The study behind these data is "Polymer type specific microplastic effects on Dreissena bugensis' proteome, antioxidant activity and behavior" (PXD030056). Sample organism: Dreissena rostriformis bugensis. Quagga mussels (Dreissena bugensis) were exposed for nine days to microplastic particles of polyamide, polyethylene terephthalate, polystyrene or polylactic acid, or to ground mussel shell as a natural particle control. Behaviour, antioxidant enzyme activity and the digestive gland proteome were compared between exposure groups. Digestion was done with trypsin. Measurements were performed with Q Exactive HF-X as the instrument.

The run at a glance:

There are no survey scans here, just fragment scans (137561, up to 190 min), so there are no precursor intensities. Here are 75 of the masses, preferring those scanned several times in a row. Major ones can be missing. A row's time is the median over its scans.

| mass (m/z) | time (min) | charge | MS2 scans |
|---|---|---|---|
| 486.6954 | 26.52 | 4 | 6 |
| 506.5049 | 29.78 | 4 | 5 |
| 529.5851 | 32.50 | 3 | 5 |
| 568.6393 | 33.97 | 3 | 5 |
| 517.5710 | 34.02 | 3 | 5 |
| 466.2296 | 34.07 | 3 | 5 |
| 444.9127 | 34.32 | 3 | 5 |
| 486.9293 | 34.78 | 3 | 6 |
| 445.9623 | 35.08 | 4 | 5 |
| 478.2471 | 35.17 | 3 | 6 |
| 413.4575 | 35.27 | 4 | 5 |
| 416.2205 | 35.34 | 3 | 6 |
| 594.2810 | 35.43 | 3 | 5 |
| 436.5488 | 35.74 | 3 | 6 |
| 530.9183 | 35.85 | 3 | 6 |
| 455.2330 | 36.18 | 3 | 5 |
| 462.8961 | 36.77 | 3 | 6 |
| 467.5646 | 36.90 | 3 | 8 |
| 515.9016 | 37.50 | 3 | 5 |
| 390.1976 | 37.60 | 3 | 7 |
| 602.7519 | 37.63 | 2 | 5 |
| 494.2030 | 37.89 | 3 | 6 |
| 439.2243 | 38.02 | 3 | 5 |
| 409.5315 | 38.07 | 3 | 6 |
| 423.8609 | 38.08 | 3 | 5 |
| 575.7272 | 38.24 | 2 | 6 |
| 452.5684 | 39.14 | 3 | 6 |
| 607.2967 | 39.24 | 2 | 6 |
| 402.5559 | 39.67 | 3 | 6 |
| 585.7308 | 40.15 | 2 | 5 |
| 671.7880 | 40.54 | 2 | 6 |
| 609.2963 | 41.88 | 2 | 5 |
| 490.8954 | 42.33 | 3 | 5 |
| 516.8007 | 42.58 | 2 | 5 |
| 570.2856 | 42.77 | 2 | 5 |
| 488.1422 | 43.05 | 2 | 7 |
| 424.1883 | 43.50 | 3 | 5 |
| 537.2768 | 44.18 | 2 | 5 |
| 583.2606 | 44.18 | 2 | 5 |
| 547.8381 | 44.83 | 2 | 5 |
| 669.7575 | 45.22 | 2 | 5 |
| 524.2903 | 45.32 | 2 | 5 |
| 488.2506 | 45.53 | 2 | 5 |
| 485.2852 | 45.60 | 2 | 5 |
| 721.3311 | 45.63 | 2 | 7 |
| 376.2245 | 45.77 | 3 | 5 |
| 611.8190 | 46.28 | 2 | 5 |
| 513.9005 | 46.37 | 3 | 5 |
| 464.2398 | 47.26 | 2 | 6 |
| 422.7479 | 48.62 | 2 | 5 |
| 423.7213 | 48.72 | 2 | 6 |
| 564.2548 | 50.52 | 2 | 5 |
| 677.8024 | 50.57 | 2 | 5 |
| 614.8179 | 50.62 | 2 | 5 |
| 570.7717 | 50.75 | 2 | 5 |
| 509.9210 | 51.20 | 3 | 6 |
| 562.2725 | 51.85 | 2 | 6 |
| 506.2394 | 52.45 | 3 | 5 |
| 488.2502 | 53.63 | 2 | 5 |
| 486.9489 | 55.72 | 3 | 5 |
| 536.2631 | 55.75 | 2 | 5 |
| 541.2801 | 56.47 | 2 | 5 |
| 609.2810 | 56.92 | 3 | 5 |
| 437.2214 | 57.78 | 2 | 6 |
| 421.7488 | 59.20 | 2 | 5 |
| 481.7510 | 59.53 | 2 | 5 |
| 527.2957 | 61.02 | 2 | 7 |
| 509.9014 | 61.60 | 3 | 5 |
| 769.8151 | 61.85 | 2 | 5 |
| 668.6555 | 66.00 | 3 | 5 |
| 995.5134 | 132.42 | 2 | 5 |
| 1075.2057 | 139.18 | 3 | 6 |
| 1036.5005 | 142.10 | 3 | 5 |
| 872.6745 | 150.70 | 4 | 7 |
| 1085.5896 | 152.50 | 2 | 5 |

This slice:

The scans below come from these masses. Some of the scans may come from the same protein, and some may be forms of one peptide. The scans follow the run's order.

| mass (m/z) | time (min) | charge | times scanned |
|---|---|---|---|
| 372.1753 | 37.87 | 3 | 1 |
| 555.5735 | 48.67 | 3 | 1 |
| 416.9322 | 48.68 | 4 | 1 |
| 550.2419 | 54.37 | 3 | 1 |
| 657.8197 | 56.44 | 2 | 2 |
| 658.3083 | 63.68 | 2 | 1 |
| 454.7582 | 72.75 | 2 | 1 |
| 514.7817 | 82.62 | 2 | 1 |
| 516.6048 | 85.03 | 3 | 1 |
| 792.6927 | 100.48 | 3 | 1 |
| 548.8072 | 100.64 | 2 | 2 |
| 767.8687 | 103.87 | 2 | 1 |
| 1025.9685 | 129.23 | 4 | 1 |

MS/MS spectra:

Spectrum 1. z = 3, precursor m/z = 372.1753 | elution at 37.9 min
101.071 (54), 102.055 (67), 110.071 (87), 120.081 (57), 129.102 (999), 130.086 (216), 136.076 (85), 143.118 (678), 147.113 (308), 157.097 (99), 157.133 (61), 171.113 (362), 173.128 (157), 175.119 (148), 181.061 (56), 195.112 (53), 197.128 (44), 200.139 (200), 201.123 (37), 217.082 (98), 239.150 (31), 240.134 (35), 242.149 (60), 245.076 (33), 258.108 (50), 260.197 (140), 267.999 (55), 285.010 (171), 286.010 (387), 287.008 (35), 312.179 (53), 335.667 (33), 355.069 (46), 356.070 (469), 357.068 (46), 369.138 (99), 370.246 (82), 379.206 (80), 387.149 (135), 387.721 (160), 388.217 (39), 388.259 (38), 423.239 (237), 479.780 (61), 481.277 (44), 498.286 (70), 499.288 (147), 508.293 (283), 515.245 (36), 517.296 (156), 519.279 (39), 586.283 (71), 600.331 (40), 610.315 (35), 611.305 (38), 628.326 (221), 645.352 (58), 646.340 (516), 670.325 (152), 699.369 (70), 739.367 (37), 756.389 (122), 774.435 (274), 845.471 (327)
What it could be:
1. DESLGDSVHR | 0.90
From: Uncharacterized protein (DPMN_135825, A0A9D4G4N0, Dreissena polymorpha)
Ions assigned:
101.071 54 ?
102.055 67 imm E
110.071 87 imm H
120.081 57 ?
129.102 999 ?
130.086 216 ?
136.076 85 ?
143.118 678 ?
147.113 308 ?
157.097 99 ?
157.133 61 ?
171.113 362 ?
173.128 157 ?
175.119 148 y1
181.061 56 ?
195.112 53 ?
197.128 44 ?
200.139 200 ?
201.123 37 ?
217.082 98 a2
239.150 31 ?
240.134 35 ?
242.149 60 ?
245.076 33 b2
258.108 50 ?
260.197 140 ?
267.999 55 ?
285.010 171 ?
286.010 387 ?
287.008 35 ?
312.179 53 y2
335.667 33 y6 2+
355.069 46 ?
356.070 469 ?
357.068 46 ?
369.138 99 ?
370.246 82 ?
379.206 80 ?
387.149 135 ?
387.721 160 ?
388.217 39 ?
388.259 38 ?
423.239 237 ?
479.780 61 ?
481.277 44 ?
498.286 70 y4
499.288 147 ?
508.293 283 ?
515.245 36 ?
517.296 156 ?
519.279 39 ?
586.283 71 ?
600.331 40 ?
610.315 35 ?
611.305 38 ?
628.326 221 ?
645.352 58 ?
646.340 516 ?
670.325 152 y6
699.369 70 ?
739.367 37 ?
756.389 122 ?
774.435 274 ?
845.471 327 ?

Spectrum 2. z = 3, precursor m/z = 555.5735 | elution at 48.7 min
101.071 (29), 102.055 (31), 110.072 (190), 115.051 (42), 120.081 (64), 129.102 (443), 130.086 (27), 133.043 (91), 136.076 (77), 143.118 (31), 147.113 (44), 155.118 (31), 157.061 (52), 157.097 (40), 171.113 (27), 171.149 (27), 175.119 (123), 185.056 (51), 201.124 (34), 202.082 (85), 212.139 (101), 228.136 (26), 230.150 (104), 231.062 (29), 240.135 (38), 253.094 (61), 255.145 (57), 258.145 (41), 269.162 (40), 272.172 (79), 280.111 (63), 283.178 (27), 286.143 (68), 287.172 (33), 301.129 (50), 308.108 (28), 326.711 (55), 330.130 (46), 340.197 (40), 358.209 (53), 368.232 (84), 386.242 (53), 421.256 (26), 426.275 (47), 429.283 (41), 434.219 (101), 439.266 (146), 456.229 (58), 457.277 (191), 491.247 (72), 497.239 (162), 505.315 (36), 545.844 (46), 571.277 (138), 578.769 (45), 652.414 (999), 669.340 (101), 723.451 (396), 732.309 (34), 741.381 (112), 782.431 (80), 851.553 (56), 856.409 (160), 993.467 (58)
What it could be:
1. SNC[Carbamidomethyl]FYHDAVHC[Carbamidomethyl]VR | 0.99
From: AMOP domain-containing protein (DPMN_104665, A0A9D4HA66, Dreissena polymorpha)
Ions assigned:
101.071 29 ?
102.055 31 ?
110.072 190 imm H
115.051 42 ?
120.081 64 imm F
129.102 443 ?
130.086 27 ?
133.043 91 imm C(cam)
136.076 77 imm Y
143.118 31 ?
147.113 44 ?
155.118 31 ?
157.061 52 ?
157.097 40 ?
171.113 27 ?
171.149 27 ?
175.119 123 y1
185.056 51 b2-NH3
201.124 34 ?
202.082 85 b2
212.139 101 ?
228.136 26 ?
230.150 104 ?
231.062 29 ?
240.135 38 ?
253.094 61 ?
255.145 57 ?
258.145 41 ?
269.162 40 ?
272.172 79 ?
280.111 63 ?
283.178 27 ?
286.143 68 y4 2+
287.172 33 ?
301.129 50 ?
308.108 28 ?
326.711 55 ?
330.130 46 ?
340.197 40 ?
358.209 53 ?
368.232 84 ?
386.242 53 ?
421.256 26 ?
426.275 47 ?
429.283 41 ?
434.219 101 y3
439.266 146 ?
456.229 58 ?
457.277 191 ?
491.247 72 ?
497.239 162 y8 2+
505.315 36 ?
545.844 46 ?
571.277 138 y4
578.769 45 y9 2+
652.414 999 ?
669.340 101 ?
723.451 396 ?
732.309 34 ?
741.381 112 y6
782.431 80 ?
851.553 56 ?
856.409 160 y7
993.467 58 y8

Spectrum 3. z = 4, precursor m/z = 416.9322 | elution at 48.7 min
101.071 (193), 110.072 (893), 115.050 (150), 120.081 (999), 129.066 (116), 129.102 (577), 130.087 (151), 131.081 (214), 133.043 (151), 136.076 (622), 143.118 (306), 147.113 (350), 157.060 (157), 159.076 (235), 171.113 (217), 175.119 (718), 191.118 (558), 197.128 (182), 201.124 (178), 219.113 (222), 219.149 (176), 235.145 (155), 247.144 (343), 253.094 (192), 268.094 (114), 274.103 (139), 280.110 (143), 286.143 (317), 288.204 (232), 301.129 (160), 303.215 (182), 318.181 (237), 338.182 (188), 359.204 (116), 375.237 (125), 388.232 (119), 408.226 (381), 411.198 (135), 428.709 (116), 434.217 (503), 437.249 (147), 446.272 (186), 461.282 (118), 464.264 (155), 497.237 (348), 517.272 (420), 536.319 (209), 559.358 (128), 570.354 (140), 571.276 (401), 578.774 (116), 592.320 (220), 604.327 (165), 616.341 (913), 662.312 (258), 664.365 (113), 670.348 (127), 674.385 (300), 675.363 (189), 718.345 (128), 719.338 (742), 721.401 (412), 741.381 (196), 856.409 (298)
The same neutral mass as scan 2, in a different charge state and at about the same time. Shared peaks include that scan's y1, y3, y4, y4 2+, y6, y7, y8 2+ and y9 2+.
What it could be:
1. SNC[Carbamidomethyl]FYHDAVHC[Carbamidomethyl]VR | 0.99
From: AMOP domain-containing protein (DPMN_104665, A0A9D4HA66, Dreissena polymorpha)
Ions assigned:
101.071 193 ?
110.072 893 imm H
115.050 150 ?
120.081 999 imm F
129.066 116 ?
129.102 577 ?
130.087 151 ?
131.081 214 ?
133.043 151 imm C(cam)
136.076 622 imm Y
143.118 306 ?
147.113 350 ?
157.060 157 ?
159.076 235 ?
171.113 217 ?
175.119 718 y1
191.118 558 ?
197.128 182 ?
201.124 178 ?
219.113 222 ?
219.149 176 ?
235.145 155 ?
247.144 343 ?
253.094 192 ?
268.094 114 ?
274.103 139 ?
280.110 143 ?
286.143 317 y4 2+
288.204 232 ?
301.129 160 ?
303.215 182 ?
318.181 237 ?
338.182 188 ?
359.204 116 ?
375.237 125 ?
388.232 119 ?
408.226 381 ?
411.198 135 ?
428.709 116 y7 2+
434.217 503 y3
437.249 147 ?
446.272 186 ?
461.282 118 ?
464.264 155 ?
497.237 348 y8 2+
517.272 420 ?
536.319 209 ?
559.358 128 ?
570.354 140 ?
571.276 401 y4
578.774 116 y9 2+
592.320 220 ?
604.327 165 ?
616.341 913 ?
662.312 258 ?
664.365 113 ?
670.348 127 y5
674.385 300 ?
675.363 189 ?
718.345 128 ?
719.338 742 ?
721.401 412 ?
741.381 196 y6
856.409 298 y7

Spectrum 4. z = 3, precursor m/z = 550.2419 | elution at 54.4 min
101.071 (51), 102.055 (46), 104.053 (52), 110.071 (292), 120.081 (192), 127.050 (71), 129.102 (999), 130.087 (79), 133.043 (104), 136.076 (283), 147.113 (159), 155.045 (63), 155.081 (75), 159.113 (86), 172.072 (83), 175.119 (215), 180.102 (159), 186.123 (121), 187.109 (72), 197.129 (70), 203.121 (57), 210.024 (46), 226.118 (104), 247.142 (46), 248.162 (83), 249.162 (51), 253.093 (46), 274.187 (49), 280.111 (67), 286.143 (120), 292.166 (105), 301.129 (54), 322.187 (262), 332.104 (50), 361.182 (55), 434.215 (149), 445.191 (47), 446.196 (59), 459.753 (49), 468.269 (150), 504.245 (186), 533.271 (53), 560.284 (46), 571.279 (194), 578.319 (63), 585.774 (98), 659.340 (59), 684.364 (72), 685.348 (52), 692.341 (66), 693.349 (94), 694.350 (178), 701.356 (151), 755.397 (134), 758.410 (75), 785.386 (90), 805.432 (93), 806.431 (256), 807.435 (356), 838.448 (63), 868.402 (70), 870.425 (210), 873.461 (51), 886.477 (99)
What it could be: no reliable match

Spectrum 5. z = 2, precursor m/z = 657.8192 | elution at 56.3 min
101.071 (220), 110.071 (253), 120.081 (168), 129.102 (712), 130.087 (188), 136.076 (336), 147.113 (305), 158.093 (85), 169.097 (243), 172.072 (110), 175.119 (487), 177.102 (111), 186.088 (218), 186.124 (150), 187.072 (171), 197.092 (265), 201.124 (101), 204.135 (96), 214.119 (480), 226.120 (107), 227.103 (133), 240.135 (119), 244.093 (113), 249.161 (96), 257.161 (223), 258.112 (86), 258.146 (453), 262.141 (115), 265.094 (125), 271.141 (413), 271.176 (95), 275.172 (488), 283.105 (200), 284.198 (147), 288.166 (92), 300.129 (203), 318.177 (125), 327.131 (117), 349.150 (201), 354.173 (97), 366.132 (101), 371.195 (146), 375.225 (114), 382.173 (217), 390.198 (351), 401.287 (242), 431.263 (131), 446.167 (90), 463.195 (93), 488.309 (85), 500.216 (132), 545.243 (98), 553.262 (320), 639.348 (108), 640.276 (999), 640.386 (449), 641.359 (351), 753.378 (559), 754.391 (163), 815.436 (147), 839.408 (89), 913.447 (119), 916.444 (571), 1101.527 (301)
What it could be:
1. VNGQYISYDQK | 0.99
From: AMOP domain-containing protein (DPMN_104665, A0A9D4HA66, Dreissena polymorpha)
Ions assigned:
101.071 220 imm Q
110.071 253 ?
120.081 168 ?
129.102 712 y1-H2O
130.087 188 y1-NH3
136.076 336 imm Y
147.113 305 y1
158.093 85 ?
169.097 243 ?
172.072 110 ?
175.119 487 ?
177.102 111 ?
186.088 218 ?
186.124 150 a2
187.072 171 ?
197.092 265 b2-NH3
201.124 101 ?
204.135 96 ?
214.119 480 b2
226.120 107 ?
227.103 133 ?
240.135 119 ?
244.093 113 ?
249.161 96 ?
257.161 223 y2-H2O
258.112 86 ?
258.146 453 y2-NH3
262.141 115 ?
265.094 125 ?
271.141 413 b3
271.176 95 ?
275.172 488 y2
283.105 200 ?
284.198 147 ?
288.166 92 ?
300.129 203 int. NGQ
318.177 125 ?
327.131 117 ?
349.150 201 int. GQY
354.173 97 ?
366.132 101 int. SYD
371.195 146 ?
375.225 114 ?
382.173 217 b4-NH3
390.198 351 y3
401.287 242 ?
431.263 131 ?
446.167 90 ?
463.195 93 int. NGQY
488.309 85 ?
500.216 132 ?
545.243 98 ?
553.262 320 y4
639.348 108 ?
640.276 999 ?
640.386 449 ?
641.359 351 ?
753.378 559 y6
754.391 163 ?
815.436 147 ?
839.408 89 ?
913.447 119 ?
916.444 571 y7
1101.527 301 y9

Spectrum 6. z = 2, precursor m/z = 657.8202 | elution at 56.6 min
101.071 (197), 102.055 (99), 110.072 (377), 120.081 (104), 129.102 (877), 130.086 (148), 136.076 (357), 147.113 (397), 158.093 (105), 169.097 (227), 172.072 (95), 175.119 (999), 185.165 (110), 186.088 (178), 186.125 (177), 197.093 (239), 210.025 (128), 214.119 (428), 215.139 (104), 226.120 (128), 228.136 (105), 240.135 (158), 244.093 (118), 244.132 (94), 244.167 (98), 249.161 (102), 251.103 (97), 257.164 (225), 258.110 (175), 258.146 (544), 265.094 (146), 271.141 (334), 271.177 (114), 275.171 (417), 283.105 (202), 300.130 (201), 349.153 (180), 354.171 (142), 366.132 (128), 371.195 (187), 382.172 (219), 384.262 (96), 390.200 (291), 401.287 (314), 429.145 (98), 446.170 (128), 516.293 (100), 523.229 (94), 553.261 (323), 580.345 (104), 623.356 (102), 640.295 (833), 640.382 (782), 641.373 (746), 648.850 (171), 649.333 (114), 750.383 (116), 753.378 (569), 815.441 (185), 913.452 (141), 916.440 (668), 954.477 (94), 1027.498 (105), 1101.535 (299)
Same precursor as scan 5 and at about the same time. The peaks in common include that scan's b3, y1, y2, y3, y4, y6, y7 and y9.
What it could be:
1. VNGQYISYDQK | 0.99
From: AMOP domain-containing protein (DPMN_104665, A0A9D4HA66, Dreissena polymorpha)
Ions assigned:
101.071 197 imm Q
102.055 99 ?
110.072 377 ?
120.081 104 ?
129.102 877 y1-H2O
130.086 148 y1-NH3
136.076 357 imm Y
147.113 397 y1
158.093 105 ?
169.097 227 ?
172.072 95 ?
175.119 999 ?
185.165 110 ?
186.088 178 ?
186.125 177 a2
197.093 239 b2-NH3
210.025 128 ?
214.119 428 b2
215.139 104 ?
226.120 128 ?
228.136 105 ?
240.135 158 ?
244.093 118 ?
244.132 94 ?
244.167 98 ?
249.161 102 ?
251.103 97 ?
257.164 225 ?
258.110 175 ?
258.146 544 y2-NH3
265.094 146 ?
271.141 334 b3
271.177 114 ?
275.171 417 y2
283.105 202 ?
300.130 201 int. NGQ
349.153 180 int. GQY
354.171 142 ?
366.132 128 int. SYD
371.195 187 ?
382.172 219 b4-NH3
384.262 96 ?
390.200 291 y3
401.287 314 ?
429.145 98 ?
446.170 128 ?
516.293 100 ?
523.229 94 ?
553.261 323 y4
580.345 104 ?
623.356 102 ?
640.295 833 y5
640.382 782 ?
641.373 746 ?
648.850 171 ?
649.333 114 ?
750.383 116 ?
753.378 569 y6
815.441 185 ?
913.452 141 ?
916.440 668 y7
954.477 94 ?
1027.498 105 ?
1101.535 299 y9

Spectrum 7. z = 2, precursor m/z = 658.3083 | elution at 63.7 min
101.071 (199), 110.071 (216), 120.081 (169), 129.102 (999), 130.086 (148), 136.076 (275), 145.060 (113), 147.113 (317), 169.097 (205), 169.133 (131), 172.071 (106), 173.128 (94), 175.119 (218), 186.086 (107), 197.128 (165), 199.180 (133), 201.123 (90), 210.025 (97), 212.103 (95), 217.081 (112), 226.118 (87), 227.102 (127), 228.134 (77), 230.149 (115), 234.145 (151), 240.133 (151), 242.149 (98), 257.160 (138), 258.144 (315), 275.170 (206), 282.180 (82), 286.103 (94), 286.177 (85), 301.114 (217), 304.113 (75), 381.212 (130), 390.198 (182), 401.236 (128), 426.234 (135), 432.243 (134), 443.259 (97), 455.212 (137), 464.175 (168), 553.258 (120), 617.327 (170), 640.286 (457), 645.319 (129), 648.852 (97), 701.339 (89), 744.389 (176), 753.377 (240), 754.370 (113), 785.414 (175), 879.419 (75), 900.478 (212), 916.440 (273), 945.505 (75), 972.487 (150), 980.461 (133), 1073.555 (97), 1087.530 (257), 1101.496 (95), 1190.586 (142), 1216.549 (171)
Compared with scan 6, the neutral mass is about 0.98 Da heavier. Recurring here: that scan's y1, y2, y3, y4, y6 and y7.
What it could be:
1. VN[Deamidated]GQYISYDQK | 0.98
From: AMOP domain-containing protein (DPMN_104665, A0A9D4HA66, Dreissena polymorpha)
Ions assigned:
101.071 199 imm Q
110.071 216 ?
120.081 169 ?
129.102 999 y1-H2O
130.086 148 y1-NH3
136.076 275 imm Y
145.060 113 ?
147.113 317 y1
169.097 205 ?
169.133 131 ?
172.071 106 ?
173.128 94 ?
175.119 218 ?
186.086 107 ?
197.128 165 ?
199.180 133 ?
201.123 90 ?
210.025 97 ?
212.103 95 ?
217.081 112 ?
226.118 87 ?
227.102 127 ?
228.134 77 ?
230.149 115 ?
234.145 151 ?
240.133 151 ?
242.149 98 ?
257.160 138 y2-H2O
258.144 315 y2-NH3
275.170 206 y2
282.180 82 ?
286.103 94 ?
286.177 85 ?
301.114 217 int. N[Deamidated]GQ
304.113 75 ?
381.212 130 ?
390.198 182 y3
401.236 128 ?
426.234 135 ?
432.243 134 ?
443.259 97 ?
455.212 137 ?
464.175 168 int. N[Deamidated]GQY
553.258 120 y4
617.327 170 ?
640.286 457 ?
645.319 129 ?
648.852 97 ?
701.339 89 ?
744.389 176 ?
753.377 240 y6
754.370 113 ?
785.414 175 ?
879.419 75 ?
900.478 212 ?
916.440 273 y7
945.505 75 ?
972.487 150 ?
980.461 133 ?
1073.555 97 ?
1087.530 257 ?
1101.496 95 ?
1190.586 142 ?
1216.549 171 y10

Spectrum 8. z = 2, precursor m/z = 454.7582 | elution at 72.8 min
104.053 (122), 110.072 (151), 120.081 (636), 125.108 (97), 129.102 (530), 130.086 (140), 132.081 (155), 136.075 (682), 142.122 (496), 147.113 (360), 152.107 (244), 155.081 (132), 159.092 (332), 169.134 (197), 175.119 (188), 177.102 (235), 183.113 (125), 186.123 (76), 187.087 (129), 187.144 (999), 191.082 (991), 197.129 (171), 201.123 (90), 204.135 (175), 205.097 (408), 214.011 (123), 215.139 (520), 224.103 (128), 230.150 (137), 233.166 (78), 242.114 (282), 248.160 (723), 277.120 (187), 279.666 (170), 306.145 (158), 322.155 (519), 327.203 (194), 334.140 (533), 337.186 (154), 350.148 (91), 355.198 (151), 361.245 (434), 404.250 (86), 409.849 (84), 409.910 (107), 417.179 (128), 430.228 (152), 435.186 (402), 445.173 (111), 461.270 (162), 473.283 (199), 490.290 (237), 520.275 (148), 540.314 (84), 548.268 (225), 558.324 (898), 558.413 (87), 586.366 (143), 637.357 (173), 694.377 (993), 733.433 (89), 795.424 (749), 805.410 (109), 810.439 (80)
What it could be:
1. LTGFEITK | 0.99
From: MIF4G domain-containing protein (DPMN_091573, A0A9D4L1U4, Dreissena polymorpha)
Ions assigned:
104.053 122 ?
110.072 151 ?
120.081 636 imm F
125.108 97 ?
129.102 530 y1-H2O
130.086 140 y1-NH3
132.081 155 ?
136.075 682 ?
142.122 496 ?
147.113 360 y1
152.107 244 ?
155.081 132 ?
159.092 332 ?
169.134 197 ?
175.119 188 ?
177.102 235 ?
183.113 125 ?
186.123 76 ?
187.087 129 ?
187.144 999 a2
191.082 991 ?
197.129 171 b2-H2O
201.123 90 ?
204.135 175 ?
205.097 408 ?
214.011 123 ?
215.139 520 b2
224.103 128 ?
230.150 137 y2-H2O
233.166 78 ?
242.114 282 ?
248.160 723 y2
277.120 187 ?
279.666 170 ?
306.145 158 int. TGF
322.155 519 ?
327.203 194 ?
334.140 533 int. GFE
337.186 154 ?
350.148 91 ?
355.198 151 ?
361.245 434 y3
404.250 86 ?
409.849 84 ?
409.910 107 ?
417.179 128 ?
430.228 152 ?
435.186 402 int. TGFE
445.173 111 ?
461.270 162 ?
473.283 199 ?
490.290 237 y4
520.275 148 a5
540.314 84 ?
548.268 225 b5
558.324 898 ?
558.413 87 ?
586.366 143 ?
637.357 173 y5
694.377 993 y6
733.433 89 ?
795.424 749 y7
805.410 109 ?
810.439 80 ?

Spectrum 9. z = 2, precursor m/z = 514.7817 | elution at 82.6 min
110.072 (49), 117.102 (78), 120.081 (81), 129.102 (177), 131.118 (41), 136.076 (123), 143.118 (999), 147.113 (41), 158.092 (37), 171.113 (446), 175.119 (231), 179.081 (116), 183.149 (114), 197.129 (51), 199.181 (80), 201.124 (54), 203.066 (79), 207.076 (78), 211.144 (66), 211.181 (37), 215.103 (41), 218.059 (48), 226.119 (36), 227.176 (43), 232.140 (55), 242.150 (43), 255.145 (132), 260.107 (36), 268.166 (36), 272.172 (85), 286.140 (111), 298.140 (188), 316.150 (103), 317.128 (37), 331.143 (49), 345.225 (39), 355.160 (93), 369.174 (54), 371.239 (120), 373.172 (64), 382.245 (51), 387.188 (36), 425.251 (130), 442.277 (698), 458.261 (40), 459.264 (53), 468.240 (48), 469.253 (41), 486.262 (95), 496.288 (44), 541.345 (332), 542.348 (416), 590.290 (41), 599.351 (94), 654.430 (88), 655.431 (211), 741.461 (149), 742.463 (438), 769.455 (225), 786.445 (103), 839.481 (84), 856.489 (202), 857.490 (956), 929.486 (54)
What it could be:
1. VC[Carbamidomethyl]GLLDVPR | 0.90
From: AMOP domain-containing protein (DPMN_104665, A0A9D4HA66, Dreissena polymorpha)
Ions assigned:
110.072 49 ?
117.102 78 ?
120.081 81 ?
129.102 177 ?
131.118 41 ?
136.076 123 ?
143.118 999 ?
147.113 41 ?
158.092 37 y1-NH3
171.113 446 ?
175.119 231 y1
179.081 116 ?
183.149 114 ?
197.129 51 ?
199.181 80 ?
201.124 54 ?
203.066 79 ?
207.076 78 ?
211.144 66 ?
211.181 37 ?
215.103 41 ?
218.059 48 ?
226.119 36 ?
227.176 43 ?
232.140 55 ?
242.150 43 ?
255.145 132 y2-NH3
260.107 36 b2
268.166 36 ?
272.172 85 y2
286.140 111 ?
298.140 188 ?
316.150 103 ?
317.128 37 b3
331.143 49 ?
345.225 39 ?
355.160 93 ?
369.174 54 ?
371.239 120 y3
373.172 64 ?
382.245 51 ?
387.188 36 ?
425.251 130 ?
442.277 698 ?
458.261 40 ?
459.264 53 ?
468.240 48 ?
469.253 41 ?
486.262 95 y4
496.288 44 ?
541.345 332 ?
542.348 416 ?
590.290 41 ?
599.351 94 y5
654.430 88 ?
655.431 211 ?
741.461 149 ?
742.463 438 ?
769.455 225 y7
786.445 103 ?
839.481 84 ?
856.489 202 ?
857.490 956 ?
929.486 54 y8

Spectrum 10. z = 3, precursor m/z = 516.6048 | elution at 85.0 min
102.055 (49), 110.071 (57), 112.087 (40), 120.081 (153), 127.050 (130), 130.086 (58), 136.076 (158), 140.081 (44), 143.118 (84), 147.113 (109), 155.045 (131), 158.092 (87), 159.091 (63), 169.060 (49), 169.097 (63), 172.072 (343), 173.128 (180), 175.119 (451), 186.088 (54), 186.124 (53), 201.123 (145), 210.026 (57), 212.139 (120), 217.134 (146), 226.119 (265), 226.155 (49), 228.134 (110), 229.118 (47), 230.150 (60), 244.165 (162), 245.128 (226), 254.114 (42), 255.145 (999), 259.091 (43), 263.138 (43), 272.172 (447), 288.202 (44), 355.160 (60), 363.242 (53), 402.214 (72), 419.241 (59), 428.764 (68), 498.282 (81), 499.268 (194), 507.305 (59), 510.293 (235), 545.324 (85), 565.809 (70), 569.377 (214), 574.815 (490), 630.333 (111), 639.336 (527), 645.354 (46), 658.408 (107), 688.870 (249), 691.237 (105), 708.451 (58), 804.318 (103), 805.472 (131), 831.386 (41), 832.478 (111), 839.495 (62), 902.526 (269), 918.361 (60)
What it could be:
1. GNVEEYMR[Methyl]PIIGR | 0.65
From: MIF4G domain-containing protein (DPMN_091573, A0A9D4L1U4, Dreissena polymorpha), if the peptide is right
Ions assigned:
102.055 49 imm E
110.071 57 ?
112.087 40 imm R-NH3
120.081 153 ?
127.050 130 ?
130.086 58 ?
136.076 158 imm Y
140.081 44 ?
143.118 84 ?
147.113 109 ?
155.045 131 b2-NH3
158.092 87 y1-NH3
159.091 63 ?
169.060 49 ?
169.097 63 ?
172.072 343 b2
173.128 180 ?
175.119 451 y1
186.088 54 ?
186.124 53 ?
201.123 145 ?
210.026 57 ?
212.139 120 ?
217.134 146 ?
226.119 265 ?
226.155 49 ?
228.134 110 ?
229.118 47 ?
230.150 60 ?
244.165 162 ?
245.128 226 ?
254.114 42 b3-NH3
255.145 999 ?
259.091 43 ?
263.138 43 ?
272.172 447 ?
288.202 44 ?
355.160 60 ?
363.242 53 y6 2+
402.214 72 ?
419.241 59 ?
428.764 68 y7 2+
498.282 81 ?
499.268 194 ?
507.305 59 ?
510.293 235 y8 2+
545.324 85 ?
565.809 70 y9-H2O 2+
569.377 214 ?
574.815 490 y9 2+
630.333 111 y10-H2O 2+
639.336 527 y10 2+
645.354 46 ?
658.408 107 ?
688.870 249 y11 2+
691.237 105 ?
708.451 58 y6-NH3
804.318 103 ?
805.472 131 ?
831.386 41 ?
832.478 111 ?
839.495 62 y7-NH3
902.526 269 ?
918.361 60 ?

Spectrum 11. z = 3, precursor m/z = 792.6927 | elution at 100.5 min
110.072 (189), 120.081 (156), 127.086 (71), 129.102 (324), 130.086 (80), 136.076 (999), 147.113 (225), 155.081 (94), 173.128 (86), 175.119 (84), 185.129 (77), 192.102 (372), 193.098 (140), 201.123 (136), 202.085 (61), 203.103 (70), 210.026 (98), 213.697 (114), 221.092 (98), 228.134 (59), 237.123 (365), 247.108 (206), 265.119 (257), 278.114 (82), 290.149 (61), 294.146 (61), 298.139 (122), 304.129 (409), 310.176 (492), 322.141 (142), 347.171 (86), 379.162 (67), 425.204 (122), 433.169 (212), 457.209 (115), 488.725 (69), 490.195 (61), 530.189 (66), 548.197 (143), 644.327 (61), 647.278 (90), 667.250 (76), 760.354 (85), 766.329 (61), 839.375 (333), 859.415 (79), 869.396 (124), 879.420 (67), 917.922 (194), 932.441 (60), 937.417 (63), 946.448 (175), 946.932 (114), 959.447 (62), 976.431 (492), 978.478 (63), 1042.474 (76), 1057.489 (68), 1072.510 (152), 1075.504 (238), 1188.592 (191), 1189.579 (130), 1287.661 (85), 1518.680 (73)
What it could be: not identified

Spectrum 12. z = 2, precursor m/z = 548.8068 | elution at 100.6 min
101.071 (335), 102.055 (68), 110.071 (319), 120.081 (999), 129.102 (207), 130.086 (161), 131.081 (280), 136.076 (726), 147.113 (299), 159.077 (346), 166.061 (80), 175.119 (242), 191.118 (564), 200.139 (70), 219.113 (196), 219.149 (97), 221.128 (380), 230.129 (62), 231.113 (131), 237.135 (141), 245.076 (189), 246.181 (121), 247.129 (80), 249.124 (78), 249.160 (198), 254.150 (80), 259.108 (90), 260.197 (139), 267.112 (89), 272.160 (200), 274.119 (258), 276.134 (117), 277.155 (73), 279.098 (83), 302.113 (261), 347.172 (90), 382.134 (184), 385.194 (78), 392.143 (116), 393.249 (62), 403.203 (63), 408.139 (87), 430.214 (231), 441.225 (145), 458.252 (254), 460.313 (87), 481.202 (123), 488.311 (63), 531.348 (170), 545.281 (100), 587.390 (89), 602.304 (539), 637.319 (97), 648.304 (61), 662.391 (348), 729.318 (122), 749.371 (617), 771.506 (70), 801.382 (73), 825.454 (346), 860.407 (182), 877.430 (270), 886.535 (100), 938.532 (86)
What it could be:
1. SLFSMASLLK | 0.90
From: GDP-fucose pyrophosphorylase domain-containing protein (DPMN_108566, A0A9D4K923, Dreissena polymorpha)
Ions assigned:
101.071 335 ?
102.055 68 ?
110.071 319 ?
120.081 999 imm F
129.102 207 y1-H2O
130.086 161 y1-NH3
131.081 280 ?
136.076 726 ?
147.113 299 y1
159.077 346 ?
166.061 80 ?
175.119 242 ?
191.118 564 ?
200.139 70 ?
219.113 196 ?
219.149 97 ?
221.128 380 ?
230.129 62 ?
231.113 131 ?
237.135 141 ?
245.076 189 ?
246.181 121 ?
247.129 80 ?
249.124 78 ?
249.160 198 ?
254.150 80 ?
259.108 90 ?
260.197 139 y2
267.112 89 ?
272.160 200 ?
274.119 258 ?
276.134 117 ?
277.155 73 ?
279.098 83 ?
302.113 261 ?
347.172 90 ?
382.134 184 ?
385.194 78 ?
392.143 116 ?
393.249 62 ?
403.203 63 ?
408.139 87 ?
430.214 231 ?
441.225 145 ?
458.252 254 ?
460.313 87 y4
481.202 123 ?
488.311 63 ?
531.348 170 y5
545.281 100 ?
587.390 89 ?
602.304 539 ?
637.319 97 ?
648.304 61 ?
662.391 348 y6
729.318 122 ?
749.371 617 ?
771.506 70 ?
801.382 73 ?
825.454 346 ?
860.407 182 ?
877.430 270 ?
886.535 100 ?
938.532 86 ?

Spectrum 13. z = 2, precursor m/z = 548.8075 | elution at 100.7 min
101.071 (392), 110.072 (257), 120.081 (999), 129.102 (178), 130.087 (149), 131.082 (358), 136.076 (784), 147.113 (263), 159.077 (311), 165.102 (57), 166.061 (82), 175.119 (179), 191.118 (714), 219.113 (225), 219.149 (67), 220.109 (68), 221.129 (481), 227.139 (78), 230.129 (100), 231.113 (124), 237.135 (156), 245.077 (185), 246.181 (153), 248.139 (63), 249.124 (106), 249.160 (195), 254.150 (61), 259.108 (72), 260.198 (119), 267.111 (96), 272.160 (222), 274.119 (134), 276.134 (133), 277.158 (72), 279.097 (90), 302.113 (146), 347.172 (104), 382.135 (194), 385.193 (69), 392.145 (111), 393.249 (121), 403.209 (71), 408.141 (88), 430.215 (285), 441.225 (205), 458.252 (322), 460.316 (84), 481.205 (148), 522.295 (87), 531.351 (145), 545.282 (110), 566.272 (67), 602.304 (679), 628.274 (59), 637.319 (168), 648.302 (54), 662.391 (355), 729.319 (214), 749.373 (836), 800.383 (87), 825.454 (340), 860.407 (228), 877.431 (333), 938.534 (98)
Same precursor as scan 12 and at about the same time. Shared peaks include that scan's y1, y2, y4, y5 and y6.
What it could be:
1. SLFSMASLLK | 0.80
From: GDP-fucose pyrophosphorylase domain-containing protein (DPMN_108566, A0A9D4K923, Dreissena polymorpha), if the peptide is right
Ions assigned:
101.071 392 ?
110.072 257 ?
120.081 999 imm F
129.102 178 y1-H2O
130.087 149 y1-NH3
131.082 358 ?
136.076 784 ?
147.113 263 y1
159.077 311 ?
165.102 57 ?
166.061 82 ?
175.119 179 ?
191.118 714 ?
219.113 225 ?
219.149 67 ?
220.109 68 ?
221.129 481 ?
227.139 78 ?
230.129 100 ?
231.113 124 ?
237.135 156 ?
245.077 185 ?
246.181 153 ?
248.139 63 ?
249.124 106 ?
249.160 195 ?
254.150 61 ?
259.108 72 ?
260.198 119 y2
267.111 96 ?
272.160 222 ?
274.119 134 ?
276.134 133 ?
277.158 72 ?
279.097 90 ?
302.113 146 ?
347.172 104 ?
382.135 194 ?
385.193 69 ?
392.145 111 ?
393.249 121 ?
403.209 71 ?
408.141 88 ?
430.215 285 ?
441.225 205 ?
458.252 322 ?
460.316 84 y4
481.205 148 ?
522.295 87 ?
531.351 145 y5
545.282 110 ?
566.272 67 b5
602.304 679 ?
628.274 59 ?
637.319 168 ?
648.302 54 ?
662.391 355 y6
729.319 214 ?
749.373 836 ?
800.383 87 ?
825.454 340 ?
860.407 228 ?
877.431 333 ?
938.534 98 ?

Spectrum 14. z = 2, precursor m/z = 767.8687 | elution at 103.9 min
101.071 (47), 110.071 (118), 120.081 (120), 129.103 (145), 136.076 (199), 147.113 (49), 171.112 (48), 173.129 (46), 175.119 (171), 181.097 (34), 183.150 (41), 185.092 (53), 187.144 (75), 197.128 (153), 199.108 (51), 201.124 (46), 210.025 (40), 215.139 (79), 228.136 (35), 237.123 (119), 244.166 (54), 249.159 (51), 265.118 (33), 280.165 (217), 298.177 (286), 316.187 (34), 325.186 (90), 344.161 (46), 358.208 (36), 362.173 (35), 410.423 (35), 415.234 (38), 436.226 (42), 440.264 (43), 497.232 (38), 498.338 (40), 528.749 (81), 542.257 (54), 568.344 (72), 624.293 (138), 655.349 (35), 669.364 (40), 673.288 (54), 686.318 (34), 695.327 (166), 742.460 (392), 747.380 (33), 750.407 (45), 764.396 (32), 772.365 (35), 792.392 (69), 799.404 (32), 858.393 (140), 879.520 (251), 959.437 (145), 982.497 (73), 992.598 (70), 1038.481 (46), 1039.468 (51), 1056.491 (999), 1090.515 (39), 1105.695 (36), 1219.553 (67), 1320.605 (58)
What it could be:
1. LTTYPTYAGMFGGR | 0.99
From: AMOP domain-containing protein (DPMN_104665, A0A9D4HA66, Dreissena polymorpha)
Ions assigned:
101.071 47 ?
110.071 118 ?
120.081 120 imm F
129.103 145 ?
136.076 199 imm Y
147.113 49 ?
171.112 48 int. PT-CO
173.129 46 ?
175.119 171 y1
181.097 34 int. PT-H2O
183.150 41 ?
185.092 53 ?
187.144 75 a2
197.128 153 b2-H2O
199.108 51 int. PT
201.124 46 ?
210.025 40 ?
215.139 79 b2
228.136 35 ?
237.123 119 int. TY-CO
244.166 54 ?
249.159 51 ?
265.118 33 int. TY
280.165 217 ?
298.177 286 b3-H2O
316.187 34 b3
325.186 90 ?
344.161 46 int. TYP-H2O
358.208 36 ?
362.173 35 int. TYP
410.423 35 ?
415.234 38 ?
436.226 42 y4
440.264 43 ?
497.232 38 ?
498.338 40 ?
528.749 81 y10 2+
542.257 54 ?
568.344 72 ?
624.293 138 y6
655.349 35 ?
669.364 40 ?
673.288 54 ?
686.318 34 ?
695.327 166 y7
742.460 392 ?
747.380 33 ?
750.407 45 ?
764.396 32 ?
772.365 35 ?
792.392 69 ?
799.404 32 ?
858.393 140 y8
879.520 251 ?
959.437 145 y9
982.497 73 ?
992.598 70 ?
1038.481 46 y10-H2O
1039.468 51 y10-NH3
1056.491 999 y10
1090.515 39 ?
1105.695 36 ?
1219.553 67 y11
1320.605 58 y12

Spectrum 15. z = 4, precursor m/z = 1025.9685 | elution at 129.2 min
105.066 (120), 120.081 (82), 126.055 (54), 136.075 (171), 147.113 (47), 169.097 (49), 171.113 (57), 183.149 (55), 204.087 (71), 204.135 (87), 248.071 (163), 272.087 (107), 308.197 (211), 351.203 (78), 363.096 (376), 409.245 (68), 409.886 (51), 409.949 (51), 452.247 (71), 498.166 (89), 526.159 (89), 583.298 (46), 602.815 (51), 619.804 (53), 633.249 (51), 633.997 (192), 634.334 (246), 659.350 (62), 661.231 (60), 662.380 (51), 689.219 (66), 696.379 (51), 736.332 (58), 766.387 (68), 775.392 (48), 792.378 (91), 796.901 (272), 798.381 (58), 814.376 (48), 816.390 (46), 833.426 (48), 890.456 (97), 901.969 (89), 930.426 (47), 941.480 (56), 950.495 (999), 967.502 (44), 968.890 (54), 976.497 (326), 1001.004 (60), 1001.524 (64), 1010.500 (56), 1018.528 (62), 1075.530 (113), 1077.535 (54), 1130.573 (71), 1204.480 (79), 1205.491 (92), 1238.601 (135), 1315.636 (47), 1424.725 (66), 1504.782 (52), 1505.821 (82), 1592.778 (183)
What it could be:
1. SC[Carbamidomethyl]DYYMDLRPTTDC[Carbamidomethyl]TGYTPPLPATVYGQGHVMTFGK via the M+1 peak | 0.90
From: AMOP domain-containing protein (DPMN_104665, A0A9D4HA66, Dreissena polymorpha)
Ions assigned:
105.066 120 ?
120.081 82 imm F
126.055 54 ?
136.075 171 imm Y
147.113 47 y1
169.097 49 int. PA
171.113 57 ?
183.149 55 ?
204.087 71 ?
204.135 87 y2
248.071 163 b2
272.087 107 ?
308.197 211 int. PPL
351.203 78 y3
363.096 376 b3
409.245 68 int. TPPL
409.886 51 ?
409.949 51 ?
452.247 71 y4
498.166 89 a4
526.159 89 b4
583.298 46 y5
602.815 51 ?
619.804 53 ?
633.249 51 ?
633.997 192 y18 3+
634.334 246 y18 3+ isotope
659.350 62 ?
661.231 60 a5
662.380 51 ?
689.219 66 b5
696.379 51 ?
736.332 58 ?
766.387 68 ?
775.392 48 ?
792.378 91 ?
796.901 272 y15 2+
798.381 58 ?
814.376 48 ?
816.390 46 ?
833.426 48 ?
890.456 97 ?
901.969 89 y17 2+
930.426 47 ?
941.480 56 y18-H2O 2+
950.495 999 y18 2+
967.502 44 ?
968.890 54 b16 2+
976.497 326 ?
1001.004 60 y19 2+
1001.524 64 ?
1010.500 56 ?
1018.528 62 ?
1075.530 113 ?
1077.535 54 ?
1130.573 71 ?
1204.480 79 b9
1205.491 92 b9 isotope
1238.601 135 ?
1315.636 47 ?
1424.725 66 y13
1504.782 52 ?
1505.821 82 ?
1592.778 183 y15

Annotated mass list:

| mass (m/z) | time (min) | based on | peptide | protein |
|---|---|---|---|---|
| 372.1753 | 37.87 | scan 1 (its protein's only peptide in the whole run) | DESLGDSVHR | Uncharacterized protein (A0A9D4G4N0) (rests on one peptide) |
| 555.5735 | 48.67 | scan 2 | SNC[Carbamidomethyl]FYHDAVHC[Carbamidomethyl]VR | AMOP domain-containing protein (A0A9D4HA66) |
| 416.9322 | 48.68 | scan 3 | SNC[Carbamidomethyl]FYHDAVHC[Carbamidomethyl]VR | AMOP domain-containing protein (A0A9D4HA66) |
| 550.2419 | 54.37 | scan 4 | unassigned | - |
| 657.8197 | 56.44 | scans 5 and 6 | VNGQYISYDQK | AMOP domain-containing protein (A0A9D4HA66) |
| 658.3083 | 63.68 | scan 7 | VN[Deamidated]GQYISYDQK | AMOP domain-containing protein (A0A9D4HA66) |
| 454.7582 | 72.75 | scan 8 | LTGFEITK | MIF4G domain-containing protein (A0A9D4L1U4) |
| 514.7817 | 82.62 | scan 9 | VC[Carbamidomethyl]GLLDVPR | AMOP domain-containing protein (A0A9D4HA66) |
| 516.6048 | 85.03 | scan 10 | GNVEEYMR[Methyl]PIIGR (uncertain) | MIF4G domain-containing protein (A0A9D4L1U4), if the peptide is right |
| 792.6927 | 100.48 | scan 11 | unassigned | - |
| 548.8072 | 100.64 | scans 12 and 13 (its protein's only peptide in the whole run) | SLFSMASLLK | GDP-fucose pyrophosphorylase domain-containing protein (A0A9D4K923) (rests on one peptide) |
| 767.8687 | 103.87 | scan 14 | LTTYPTYAGMFGGR | AMOP domain-containing protein (A0A9D4HA66) |
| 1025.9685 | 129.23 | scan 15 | SC[Carbamidomethyl]DYYMDLRPTTDC[Carbamidomethyl]TGYTPPLPATVYGQGHVMTFGK via the M+1 peak | AMOP domain-containing protein (A0A9D4HA66) |

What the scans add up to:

- Scans 2, 3, 5, 6, 7, 9, 14 and 15: 5 peptides of AMOP domain-containing protein (DPMN_104665, A0A9D4HA66, Dreissena polymorpha). These scans cover residues 257-270, 531-543, 616-651, 729-739 and 910-918 of its 1026 residues.